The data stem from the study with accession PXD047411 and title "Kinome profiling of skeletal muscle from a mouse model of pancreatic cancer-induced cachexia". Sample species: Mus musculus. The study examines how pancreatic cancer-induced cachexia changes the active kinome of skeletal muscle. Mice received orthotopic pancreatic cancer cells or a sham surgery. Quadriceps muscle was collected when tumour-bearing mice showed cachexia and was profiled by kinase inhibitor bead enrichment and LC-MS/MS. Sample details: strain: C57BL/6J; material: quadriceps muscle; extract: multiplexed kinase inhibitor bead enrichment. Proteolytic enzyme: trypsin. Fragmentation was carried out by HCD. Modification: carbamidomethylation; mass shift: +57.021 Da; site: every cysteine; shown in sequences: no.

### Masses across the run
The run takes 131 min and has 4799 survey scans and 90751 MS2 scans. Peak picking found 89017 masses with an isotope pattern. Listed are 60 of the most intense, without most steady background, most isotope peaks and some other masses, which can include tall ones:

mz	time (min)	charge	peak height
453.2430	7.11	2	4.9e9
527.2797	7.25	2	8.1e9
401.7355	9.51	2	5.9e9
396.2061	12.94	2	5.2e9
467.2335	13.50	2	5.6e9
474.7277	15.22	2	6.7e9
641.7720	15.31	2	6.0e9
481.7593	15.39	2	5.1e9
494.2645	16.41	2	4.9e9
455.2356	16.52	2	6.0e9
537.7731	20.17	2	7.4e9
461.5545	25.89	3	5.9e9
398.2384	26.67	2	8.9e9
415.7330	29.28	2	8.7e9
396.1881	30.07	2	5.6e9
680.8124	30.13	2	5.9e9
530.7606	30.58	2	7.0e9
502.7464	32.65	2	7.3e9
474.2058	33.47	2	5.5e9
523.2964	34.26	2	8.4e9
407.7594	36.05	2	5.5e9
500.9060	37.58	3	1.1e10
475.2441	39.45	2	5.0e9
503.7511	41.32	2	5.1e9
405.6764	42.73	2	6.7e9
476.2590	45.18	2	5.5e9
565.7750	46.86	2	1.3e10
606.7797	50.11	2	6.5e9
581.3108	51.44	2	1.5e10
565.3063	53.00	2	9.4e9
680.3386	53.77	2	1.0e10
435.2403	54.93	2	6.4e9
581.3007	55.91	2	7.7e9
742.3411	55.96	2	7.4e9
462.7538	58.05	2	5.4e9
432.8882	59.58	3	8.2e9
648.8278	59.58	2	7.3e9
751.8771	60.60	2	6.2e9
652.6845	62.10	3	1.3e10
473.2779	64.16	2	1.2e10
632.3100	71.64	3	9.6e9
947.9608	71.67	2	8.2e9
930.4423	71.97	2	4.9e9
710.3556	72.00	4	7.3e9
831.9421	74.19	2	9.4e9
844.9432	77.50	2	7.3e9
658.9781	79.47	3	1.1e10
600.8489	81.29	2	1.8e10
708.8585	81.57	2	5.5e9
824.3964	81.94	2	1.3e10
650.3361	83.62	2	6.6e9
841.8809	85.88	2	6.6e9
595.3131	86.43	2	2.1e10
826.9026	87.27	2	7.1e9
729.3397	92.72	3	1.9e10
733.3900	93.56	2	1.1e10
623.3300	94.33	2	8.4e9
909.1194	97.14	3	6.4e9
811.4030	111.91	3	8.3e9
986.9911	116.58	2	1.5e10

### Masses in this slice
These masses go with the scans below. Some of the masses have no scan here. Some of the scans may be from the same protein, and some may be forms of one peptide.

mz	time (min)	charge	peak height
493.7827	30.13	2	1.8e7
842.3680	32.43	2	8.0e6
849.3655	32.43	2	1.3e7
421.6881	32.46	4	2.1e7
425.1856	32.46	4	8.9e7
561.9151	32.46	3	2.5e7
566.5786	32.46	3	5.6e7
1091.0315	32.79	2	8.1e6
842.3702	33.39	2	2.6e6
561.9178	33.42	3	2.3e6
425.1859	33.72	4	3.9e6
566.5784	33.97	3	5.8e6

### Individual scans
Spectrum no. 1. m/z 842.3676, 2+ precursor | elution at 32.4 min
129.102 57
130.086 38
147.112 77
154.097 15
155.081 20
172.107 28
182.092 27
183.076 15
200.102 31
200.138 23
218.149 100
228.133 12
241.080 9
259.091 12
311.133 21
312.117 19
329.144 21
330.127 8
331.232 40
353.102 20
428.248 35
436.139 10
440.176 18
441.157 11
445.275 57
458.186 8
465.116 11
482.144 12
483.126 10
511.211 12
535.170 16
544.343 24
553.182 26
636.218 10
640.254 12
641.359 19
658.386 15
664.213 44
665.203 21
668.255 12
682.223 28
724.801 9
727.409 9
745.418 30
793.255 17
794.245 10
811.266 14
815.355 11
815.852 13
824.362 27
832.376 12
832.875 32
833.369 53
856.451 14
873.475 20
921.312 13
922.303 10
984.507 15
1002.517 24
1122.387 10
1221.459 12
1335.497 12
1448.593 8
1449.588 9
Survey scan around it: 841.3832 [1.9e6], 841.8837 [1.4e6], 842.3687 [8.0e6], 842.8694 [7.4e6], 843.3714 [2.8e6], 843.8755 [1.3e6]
Potential peptides:
1. QAEEAEEQSNVNLAK, carrying an aluminium ion in place of three protons (+23.958 Da) at an undetermined site (prob. 90%)
Labelled peaks: y1-H2O (129.102) | y1-NH3 (130.086) | y1 (147.112) | a2 (172.107) | b2-H2O (182.092) | b2-NH3 (183.076) | b2 (200.102) | y2-H2O (200.138) | y2 (218.149) | NL internal (228.133) | EE-H2O internal (241.080) | EE internal (259.091) | b3-H2O (311.133) | b3-NH3 (312.117) | b3 (329.144) | AEE internal (330.127) | y3 (331.232) | y4-NH3 (428.248) | y4 (445.275) | AEEQ internal (458.186) | b4-NH3 (465.116) | b4 (482.144) | EE[+23.9581]AE internal (483.126) | b5-H2O (535.170) | y5 (544.343) | b5 (553.182) | y6-NH3 (641.359) | y6 (658.386) | b6-H2O (664.213) | b6-NH3 (665.203) | b6 (682.223) | y7-H2O (727.409) | y7 (745.418) | b7-H2O (793.255) | b7-NH3 (794.245) | b7 (811.266) | precursor-H2O²⁺ (833.369) | y8-NH3 (856.451) | y8 (873.475) | b8-H2O (921.312) | b8-NH3 (922.303) | y9-H2O (984.507) | y9 (1002.517) | b10-H2O (1122.387) | b11-H2O (1221.459) | b12-H2O (1335.497) | b13-H2O (1448.593) | b13-H2O M+1 (1449.588)

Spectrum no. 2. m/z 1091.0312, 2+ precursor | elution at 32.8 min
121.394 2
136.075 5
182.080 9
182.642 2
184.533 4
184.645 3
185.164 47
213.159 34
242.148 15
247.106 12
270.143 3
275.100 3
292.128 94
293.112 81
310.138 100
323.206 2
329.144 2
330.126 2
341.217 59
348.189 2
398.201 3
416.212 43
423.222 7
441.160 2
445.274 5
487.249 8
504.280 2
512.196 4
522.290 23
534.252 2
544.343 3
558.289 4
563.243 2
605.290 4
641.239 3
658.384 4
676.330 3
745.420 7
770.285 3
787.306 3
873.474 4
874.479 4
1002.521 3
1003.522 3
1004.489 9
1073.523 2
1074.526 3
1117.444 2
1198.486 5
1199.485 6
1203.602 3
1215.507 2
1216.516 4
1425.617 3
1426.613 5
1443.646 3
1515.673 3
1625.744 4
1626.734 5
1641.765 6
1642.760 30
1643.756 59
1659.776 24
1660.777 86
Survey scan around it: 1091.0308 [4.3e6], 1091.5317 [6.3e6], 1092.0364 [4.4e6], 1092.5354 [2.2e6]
Potential peptides:
1. AYKRQAEEAEEQSNVNLAK at M+3 (prob. 70%)
2. AYKRQ[+0.9840]AEEAEEQSNVNLAK at M+2 (prob. 10%)
Labelled peaks (top candidate): imm. Y (136.075) | y4 (445.274) | y5 (544.343) | y6 (658.384) | y7 (745.420) | y8 (873.474) | y8 M+1 (874.479) | y9 (1002.521) | y9 M+1 (1003.522) | y13-NH3 (1443.646) | y15-H2O (1641.765) | y15-NH3 (1642.760) | y15-NH3 M+1 (1643.756) | y15 (1659.776) | y15 M+1 (1660.777)

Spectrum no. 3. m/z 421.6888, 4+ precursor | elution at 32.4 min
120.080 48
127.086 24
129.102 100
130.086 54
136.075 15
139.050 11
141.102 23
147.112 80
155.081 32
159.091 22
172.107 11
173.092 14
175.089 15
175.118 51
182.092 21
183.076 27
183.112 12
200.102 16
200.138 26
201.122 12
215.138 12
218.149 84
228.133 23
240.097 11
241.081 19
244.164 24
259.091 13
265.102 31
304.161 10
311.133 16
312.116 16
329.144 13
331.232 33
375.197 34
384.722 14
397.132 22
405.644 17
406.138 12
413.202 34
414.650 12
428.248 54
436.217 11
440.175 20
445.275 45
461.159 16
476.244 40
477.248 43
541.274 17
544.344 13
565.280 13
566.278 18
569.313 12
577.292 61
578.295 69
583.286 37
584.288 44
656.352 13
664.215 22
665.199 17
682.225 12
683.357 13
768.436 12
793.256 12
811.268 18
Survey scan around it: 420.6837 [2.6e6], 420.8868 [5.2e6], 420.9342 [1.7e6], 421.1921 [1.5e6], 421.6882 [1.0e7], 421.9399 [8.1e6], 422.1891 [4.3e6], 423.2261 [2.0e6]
Same neutral mass as scan 1, in a different charge state and at about the same time. Recurring here: scan 1's b3, b6, b7, y1, y2, y3, y4 and y5.
Potential peptides:
1. QAEEAEEQSNVNLAK with an aluminium ion in place of three protons (+23.958 Da) (unlocalised) (prob. 90%)
Labelled peaks: y1-H2O (129.102) | y1-NH3 (130.086) | y1 (147.112) | a2 (172.107) | b2-H2O (182.092) | b2-NH3 (183.076) | b2 (200.102) | y2-H2O (200.138) | y2-NH3 (201.122) | y2 (218.149) | b3-H2O (311.133) | b3-NH3 (312.116) | b3 (329.144) | y3 (331.232) | y4-NH3 (428.248) | y4 (445.275) | y5 (544.344) | y10²⁺ (566.278) | b6-H2O (664.215) | b6-NH3 (665.199) | b6 (682.225) | b7-H2O (793.256) | b7 (811.268)

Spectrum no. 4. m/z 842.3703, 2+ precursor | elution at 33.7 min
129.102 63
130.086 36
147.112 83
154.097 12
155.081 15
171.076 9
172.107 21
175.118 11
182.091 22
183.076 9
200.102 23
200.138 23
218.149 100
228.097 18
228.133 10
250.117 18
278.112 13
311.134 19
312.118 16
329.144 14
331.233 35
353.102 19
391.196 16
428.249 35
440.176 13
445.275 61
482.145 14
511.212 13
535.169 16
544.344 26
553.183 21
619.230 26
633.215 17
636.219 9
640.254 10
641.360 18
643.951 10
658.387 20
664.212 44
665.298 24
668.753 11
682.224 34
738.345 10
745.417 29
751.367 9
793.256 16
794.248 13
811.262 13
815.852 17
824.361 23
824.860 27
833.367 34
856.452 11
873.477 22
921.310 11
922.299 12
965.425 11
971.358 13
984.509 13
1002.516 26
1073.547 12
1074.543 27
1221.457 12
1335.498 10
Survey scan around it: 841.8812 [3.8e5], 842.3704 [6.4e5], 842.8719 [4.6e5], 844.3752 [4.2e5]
Same neutral mass as scan 3, in a different charge state. A modification may sit on another residue here, which would move the fragments between the two sites. Shared peaks include that scan's b2, b6, b7, y1, y2, y3, y4 and y5.
Potential peptides:
1. QAEEAEEQSNVNLAK plus an aluminium ion in place of three protons (+23.958 Da), site not determined (prob. 90%)
Labelled peaks: y1-H2O (129.102) | y1-NH3 (130.086) | y1 (147.112) | a2 (172.107) | b2-H2O (182.091) | b2-NH3 (183.076) | b2 (200.102) | y2-H2O (200.138) | y2 (218.149) | NL internal (228.133) | y3 (331.233) | b3 (353.102) | y4-NH3 (428.249) | y4 (445.275) | b4 (482.145) | b5-H2O (535.169) | y5 (544.344) | b5 (553.183) | y6-NH3 (641.360) | y6 (658.387) | b6-H2O (664.212) | b6 (682.224) | y7 (745.417) | b7-H2O (793.256) | b7 (811.262) | precursor-H2O²⁺ (833.367) | y8-NH3 (856.452) | y8 (873.477) | b8-H2O (921.310) | b8-NH3 (922.299) | y9-H2O (984.509) | y9 (1002.516) | b11-H2O (1221.457) | b12-H2O (1335.498)

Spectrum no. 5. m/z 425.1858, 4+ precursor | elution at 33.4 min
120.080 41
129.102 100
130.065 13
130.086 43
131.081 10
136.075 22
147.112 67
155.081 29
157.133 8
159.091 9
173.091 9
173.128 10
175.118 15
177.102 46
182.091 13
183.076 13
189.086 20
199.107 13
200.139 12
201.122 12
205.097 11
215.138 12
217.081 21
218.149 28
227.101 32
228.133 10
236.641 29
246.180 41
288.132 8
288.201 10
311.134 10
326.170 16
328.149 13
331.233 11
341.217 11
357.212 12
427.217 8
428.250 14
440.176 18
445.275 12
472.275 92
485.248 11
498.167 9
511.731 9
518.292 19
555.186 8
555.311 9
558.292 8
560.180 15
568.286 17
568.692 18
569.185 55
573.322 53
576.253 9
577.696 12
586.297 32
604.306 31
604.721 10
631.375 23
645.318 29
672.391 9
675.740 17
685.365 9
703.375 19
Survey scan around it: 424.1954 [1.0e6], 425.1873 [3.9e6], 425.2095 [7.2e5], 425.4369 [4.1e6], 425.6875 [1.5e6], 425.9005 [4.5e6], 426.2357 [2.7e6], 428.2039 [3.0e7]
Potential peptides:
1. QAEEAEEQSNVNLAK, carrying a calcium ion in place of two protons (+37.947 Da) at an undetermined site (prob. 40%)
Labelled peaks: y1-H2O (129.102) | y1-NH3 (130.086) | y1 (147.112) | b2-H2O (182.091) | b2-NH3 (183.076) | y2-H2O (200.139) | y2-NH3 (201.122) | y2 (218.149) | b3-H2O (311.134) | y3 (331.233) | y4-NH3 (428.250) | b4-H2O (440.176) | y4 (445.275) | y10-H2O²⁺ (576.253)

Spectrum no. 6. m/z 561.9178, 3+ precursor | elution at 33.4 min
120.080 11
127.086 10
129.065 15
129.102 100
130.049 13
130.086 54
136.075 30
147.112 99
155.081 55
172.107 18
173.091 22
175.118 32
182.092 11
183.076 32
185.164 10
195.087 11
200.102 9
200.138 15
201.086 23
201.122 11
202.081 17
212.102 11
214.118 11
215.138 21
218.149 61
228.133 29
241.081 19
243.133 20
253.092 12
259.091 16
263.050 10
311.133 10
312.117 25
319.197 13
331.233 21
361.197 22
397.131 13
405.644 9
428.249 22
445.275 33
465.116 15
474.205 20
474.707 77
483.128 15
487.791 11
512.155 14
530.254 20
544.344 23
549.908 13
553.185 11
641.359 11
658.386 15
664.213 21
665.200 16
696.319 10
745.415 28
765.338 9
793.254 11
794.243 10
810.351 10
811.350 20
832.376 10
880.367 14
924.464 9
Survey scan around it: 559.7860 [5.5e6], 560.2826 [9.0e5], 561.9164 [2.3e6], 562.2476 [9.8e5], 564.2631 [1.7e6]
Same neutral mass as scan 3, in a different charge state. A modification may sit on another residue here, which would move the fragments between the two sites. Recurring here: scan 3's b2, y1, y2, y3, y4 and y5.
Potential peptides:
1. QAEEAEEQSNVNLAK with an aluminium ion in place of three protons (+23.958 Da); the site is not settled (prob. 90%)
Labelled peaks: y1-H2O (129.102) | y1-NH3 (130.086) | y1 (147.112) | a2 (172.107) | b2-H2O (182.092) | b2-NH3 (183.076) | b2 (200.102) | y2-H2O (200.138) | y2-NH3 (201.122) | y2 (218.149) | y3 (331.233) | y4-NH3 (428.249) | y4 (445.275) | b4-NH3 (465.116) | E[+23.9581]EAE internal (483.128) | y5 (544.344) | b5 (553.185) | y6-NH3 (641.359) | y6 (658.386) | b6-H2O (664.213) | b6-NH3 (665.200) | y7 (745.415) | b7-H2O (793.254) | b7-NH3 (794.243)

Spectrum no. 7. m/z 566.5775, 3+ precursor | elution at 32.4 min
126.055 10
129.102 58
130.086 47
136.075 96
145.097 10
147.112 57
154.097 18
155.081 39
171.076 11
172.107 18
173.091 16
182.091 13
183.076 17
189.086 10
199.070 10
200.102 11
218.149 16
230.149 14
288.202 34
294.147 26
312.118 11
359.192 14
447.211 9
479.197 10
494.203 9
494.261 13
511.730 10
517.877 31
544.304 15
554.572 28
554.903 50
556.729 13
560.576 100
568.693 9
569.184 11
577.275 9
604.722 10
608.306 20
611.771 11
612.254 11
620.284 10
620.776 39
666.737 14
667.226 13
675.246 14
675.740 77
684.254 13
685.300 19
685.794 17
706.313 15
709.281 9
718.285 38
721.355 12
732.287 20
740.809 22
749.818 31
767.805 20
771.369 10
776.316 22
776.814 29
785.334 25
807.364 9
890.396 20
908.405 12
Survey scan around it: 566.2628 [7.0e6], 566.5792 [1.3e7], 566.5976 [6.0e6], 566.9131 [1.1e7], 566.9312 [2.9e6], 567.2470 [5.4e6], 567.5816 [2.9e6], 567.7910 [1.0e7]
Potential peptides:
1. QAEEAEEQSNVNLAK with a calcium ion in place of two protons (+37.947 Da); the site is not settled (prob. 40%)
Labelled peaks: y1-H2O (129.102) | y1-NH3 (130.086) | y1 (147.112) | a2 (172.107) | b2-H2O (182.091) | b2-NH3 (183.076) | b2 (200.102) | y2 (218.149) | b3-NH3 (312.118) | y9-H2O²⁺ (511.730) | precursor-H2O³⁺ (560.576) | y11-H2O²⁺ (611.771) | y11²⁺ (620.776) | y12²⁺ (685.300) | y13-H2O²⁺ (740.809) | y13²⁺ (749.818) | y14²⁺ (785.334)

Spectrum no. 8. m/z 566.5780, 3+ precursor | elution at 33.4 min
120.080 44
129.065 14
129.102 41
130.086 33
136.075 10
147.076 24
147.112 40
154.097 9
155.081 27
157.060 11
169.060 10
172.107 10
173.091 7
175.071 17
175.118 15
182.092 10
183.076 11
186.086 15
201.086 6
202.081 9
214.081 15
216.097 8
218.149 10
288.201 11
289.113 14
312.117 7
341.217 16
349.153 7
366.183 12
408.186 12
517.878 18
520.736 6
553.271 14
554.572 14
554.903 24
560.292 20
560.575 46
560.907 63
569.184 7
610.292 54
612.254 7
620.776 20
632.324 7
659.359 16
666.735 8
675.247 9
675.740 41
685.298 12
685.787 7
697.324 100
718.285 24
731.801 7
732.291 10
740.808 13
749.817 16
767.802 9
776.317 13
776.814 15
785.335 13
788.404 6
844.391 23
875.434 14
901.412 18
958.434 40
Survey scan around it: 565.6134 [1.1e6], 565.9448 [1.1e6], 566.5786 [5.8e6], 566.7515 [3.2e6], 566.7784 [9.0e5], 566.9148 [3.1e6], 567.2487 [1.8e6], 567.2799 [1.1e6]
Potential peptides:
1. QAEEAEEQSNVNLAK and a calcium ion in place of two protons (+37.947 Da), position not fixed by the fragments (prob. 90%)
Labelled peaks: y1-H2O (129.102) | y1-NH3 (130.086) | y1 (147.112) | a2 (172.107) | b2-H2O (182.092) | b2-NH3 (183.076) | y2 (218.149) | b3-NH3 (312.117) | y9²⁺ (520.736) | precursor-H2O³⁺ (560.575) | precursor-NH3³⁺ (560.907) | y11²⁺ (620.776) | y12²⁺ (685.298) | y13-H2O²⁺ (740.808) | y13²⁺ (749.817) | y14²⁺ (785.335)

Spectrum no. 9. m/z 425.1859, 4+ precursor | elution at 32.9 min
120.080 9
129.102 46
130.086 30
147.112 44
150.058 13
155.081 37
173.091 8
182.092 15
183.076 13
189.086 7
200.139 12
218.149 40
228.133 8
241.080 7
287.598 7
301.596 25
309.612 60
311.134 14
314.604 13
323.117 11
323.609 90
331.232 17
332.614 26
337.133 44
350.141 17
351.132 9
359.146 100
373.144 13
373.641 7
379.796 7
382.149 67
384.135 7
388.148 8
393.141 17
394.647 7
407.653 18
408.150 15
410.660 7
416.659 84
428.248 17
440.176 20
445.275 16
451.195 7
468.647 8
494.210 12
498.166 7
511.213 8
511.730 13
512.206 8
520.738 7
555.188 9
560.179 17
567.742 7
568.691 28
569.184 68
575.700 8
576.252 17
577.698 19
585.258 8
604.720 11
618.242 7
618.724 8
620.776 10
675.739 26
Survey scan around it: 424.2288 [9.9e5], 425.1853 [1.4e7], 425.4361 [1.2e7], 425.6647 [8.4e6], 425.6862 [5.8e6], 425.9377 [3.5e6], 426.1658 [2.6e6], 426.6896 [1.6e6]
Same neutral mass as scan 8, in a different charge state. Shared peaks include scan 8's y1, y2, y9²⁺ and y11²⁺.
Potential peptides:
1. QAEEAEEQSNVNLAK plus a calcium ion in place of two protons (+37.947 Da), site not determined (prob. 90%)
Labelled peaks: y1-H2O (129.102) | y1-NH3 (130.086) | y1 (147.112) | b2-H2O (182.092) | b2-NH3 (183.076) | y2-H2O (200.139) | y2 (218.149) | b3-H2O (311.134) | y3 (331.232) | y4-NH3 (428.248) | b4-H2O (440.176) | y4 (445.275) | b5-H2O (511.213) | y9-H2O²⁺ (511.730) | y9²⁺ (520.738) | y10-H2O²⁺ (576.252) | y10²⁺ (585.258) | y11²⁺ (620.776)

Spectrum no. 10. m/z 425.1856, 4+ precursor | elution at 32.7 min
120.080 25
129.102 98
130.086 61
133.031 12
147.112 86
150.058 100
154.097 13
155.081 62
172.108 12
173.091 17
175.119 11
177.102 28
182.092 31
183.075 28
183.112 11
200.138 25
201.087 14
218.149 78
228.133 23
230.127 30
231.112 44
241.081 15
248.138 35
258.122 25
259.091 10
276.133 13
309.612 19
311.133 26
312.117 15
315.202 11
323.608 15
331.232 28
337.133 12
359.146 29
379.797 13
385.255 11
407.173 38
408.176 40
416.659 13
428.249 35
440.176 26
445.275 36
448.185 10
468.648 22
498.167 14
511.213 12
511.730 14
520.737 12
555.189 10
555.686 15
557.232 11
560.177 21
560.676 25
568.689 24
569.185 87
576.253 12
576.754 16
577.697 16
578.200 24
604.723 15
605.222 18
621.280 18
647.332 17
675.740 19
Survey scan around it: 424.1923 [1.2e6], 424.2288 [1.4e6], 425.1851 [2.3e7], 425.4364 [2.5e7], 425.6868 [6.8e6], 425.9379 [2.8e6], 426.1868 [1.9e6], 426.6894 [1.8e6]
Potential peptides:
1. QAEEAEEQSNVNLAK with a calcium ion in place of two protons (+37.947 Da) (unlocalised) (prob. 40%)
Labelled peaks: y1-H2O (129.102) | y1-NH3 (130.086) | y1 (147.112) | a2 (172.108) | b2-H2O (182.092) | b2-NH3 (183.075) | y2-H2O (200.138) | y2 (218.149) | b3-H2O (311.133) | b3-NH3 (312.117) | y3 (331.232) | y4-NH3 (428.249) | b4-H2O (440.176) | y4 (445.275) | b5-H2O (511.213) | y9-H2O²⁺ (511.730) | y9²⁺ (520.737) | y10-H2O²⁺ (576.253) | y10-H2O²⁺ M+1 (576.754)

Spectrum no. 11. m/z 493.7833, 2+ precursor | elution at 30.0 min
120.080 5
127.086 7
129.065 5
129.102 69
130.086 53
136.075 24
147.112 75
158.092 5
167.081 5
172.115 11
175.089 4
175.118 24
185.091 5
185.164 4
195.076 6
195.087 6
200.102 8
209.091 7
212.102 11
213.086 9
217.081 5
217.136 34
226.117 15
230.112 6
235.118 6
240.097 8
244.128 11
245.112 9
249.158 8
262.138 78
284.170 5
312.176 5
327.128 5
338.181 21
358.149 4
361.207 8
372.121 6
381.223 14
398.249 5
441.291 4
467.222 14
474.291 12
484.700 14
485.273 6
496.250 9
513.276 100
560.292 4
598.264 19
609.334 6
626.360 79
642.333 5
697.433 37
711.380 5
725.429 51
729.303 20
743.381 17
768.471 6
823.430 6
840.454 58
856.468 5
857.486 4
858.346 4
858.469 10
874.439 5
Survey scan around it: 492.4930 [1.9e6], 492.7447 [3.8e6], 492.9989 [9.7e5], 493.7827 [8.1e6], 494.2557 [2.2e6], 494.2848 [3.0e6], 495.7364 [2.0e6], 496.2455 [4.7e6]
Potential peptides:
1. RLQDLVDK (prob. 99%)
Labelled peaks: y1-H2O (129.102) | y1-NH3 (130.086) | y1 (147.112) | y2-H2O (244.128) | y2-NH3 (245.112) | y2 (262.138) | y3 (361.207) | b3-NH3 (381.223) | b3 (398.249) | y4 (474.291) | precursor-NH3²⁺ (485.273) | b4-NH3 (496.250) | b4 (513.276) | b5-NH3 (609.334) | b5 (626.360) | a6 (697.433) | b6 (725.429) | b7-NH3 (823.430) | b7 (840.454)

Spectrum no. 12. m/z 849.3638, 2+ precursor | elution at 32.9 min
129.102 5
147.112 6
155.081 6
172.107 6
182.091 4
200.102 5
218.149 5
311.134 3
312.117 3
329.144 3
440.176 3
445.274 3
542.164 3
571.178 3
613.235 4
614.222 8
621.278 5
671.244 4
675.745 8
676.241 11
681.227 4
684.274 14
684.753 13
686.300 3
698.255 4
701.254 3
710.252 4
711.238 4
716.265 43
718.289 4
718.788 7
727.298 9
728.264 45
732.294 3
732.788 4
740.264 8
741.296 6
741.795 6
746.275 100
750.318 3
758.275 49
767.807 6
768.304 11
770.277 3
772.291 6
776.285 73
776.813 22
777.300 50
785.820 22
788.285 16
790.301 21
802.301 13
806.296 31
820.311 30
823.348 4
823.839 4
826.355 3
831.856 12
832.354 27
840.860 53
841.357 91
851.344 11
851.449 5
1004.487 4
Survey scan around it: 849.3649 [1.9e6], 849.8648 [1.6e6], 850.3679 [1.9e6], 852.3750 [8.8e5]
Potential peptides:
1. QAEEAEEQSNVNLAK + a calcium ion in place of two protons (+37.947 Da) (site open) (prob. 25%)
Labelled peaks: y1-H2O (129.102) | y1 (147.112) | a2 (172.107) | b2-H2O (182.091) | b2 (200.102) | y2 (218.149) | b3-H2O (311.134) | b3-NH3 (312.117) | b3 (329.144) | b4-H2O (440.176) | y4 (445.274) | y13-NH3²⁺ (741.296) | y13-NH3²⁺ M+1 (741.795)

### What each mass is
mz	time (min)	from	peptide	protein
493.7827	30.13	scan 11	RLQDLVDK	Myh4 (or a close relative)
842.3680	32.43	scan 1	QAEEAEEQSNVNLAK + an aluminium ion in place of three protons (+23.958 Da) (site open)	Myh4 (or a close relative)
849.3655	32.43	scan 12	QAEEAEEQSNVNLAK and a calcium ion in place of two protons (+37.947 Da), position not fixed by the fragments (only a guess)	Myh4 (or a close relative), if the peptide is right
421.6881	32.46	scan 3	QAEEAEEQSNVNLAK with an aluminium ion in place of three protons (+23.958 Da) (unlocalised)	Myh4 (or a close relative)
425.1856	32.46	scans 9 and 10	QAEEAEEQSNVNLAK, carrying a calcium ion in place of two protons (+37.947 Da) at an undetermined site	Myh4 (or a close relative)
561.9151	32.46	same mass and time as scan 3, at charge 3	QAEEAEEQSNVNLAK with an aluminium ion in place of three protons (+23.958 Da); the site is not settled	Myh4 (or a close relative)
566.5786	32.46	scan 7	QAEEAEEQSNVNLAK with a calcium ion in place of two protons (+37.947 Da); the site is not settled (only a guess)	Myh4 (or a close relative), if the peptide is right
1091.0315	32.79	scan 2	AYKRQAEEAEEQSNVNLAK at M+3 (uncertain)	Myh4 (or a close relative), if the peptide is right
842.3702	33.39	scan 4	QAEEAEEQSNVNLAK, carrying an aluminium ion in place of three protons (+23.958 Da) at an undetermined site	Myh4 (or a close relative)
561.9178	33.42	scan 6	QAEEAEEQSNVNLAK and an aluminium ion in place of three protons (+23.958 Da), position not fixed by the fragments	Myh4 (or a close relative)
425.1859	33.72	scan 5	QAEEAEEQSNVNLAK plus a calcium ion in place of two protons (+37.947 Da), site not determined (only a guess)	Myh4 (or a close relative), if the peptide is right
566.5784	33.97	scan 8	QAEEAEEQSNVNLAK + a calcium ion in place of two protons (+37.947 Da) (site open)	Myh4 (or a close relative)

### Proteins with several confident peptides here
- Scans 1, 3, 4, 6, 8, 9 and 11: 2 peptides of Myosin-4 (Myh4, Q5SX39). These scans cover residues 1867-1874 and 1885-1899 of its 1939 residues. Each could also come from a close relative. Scans 2, 5, 7, 10 and 12 may belong here too.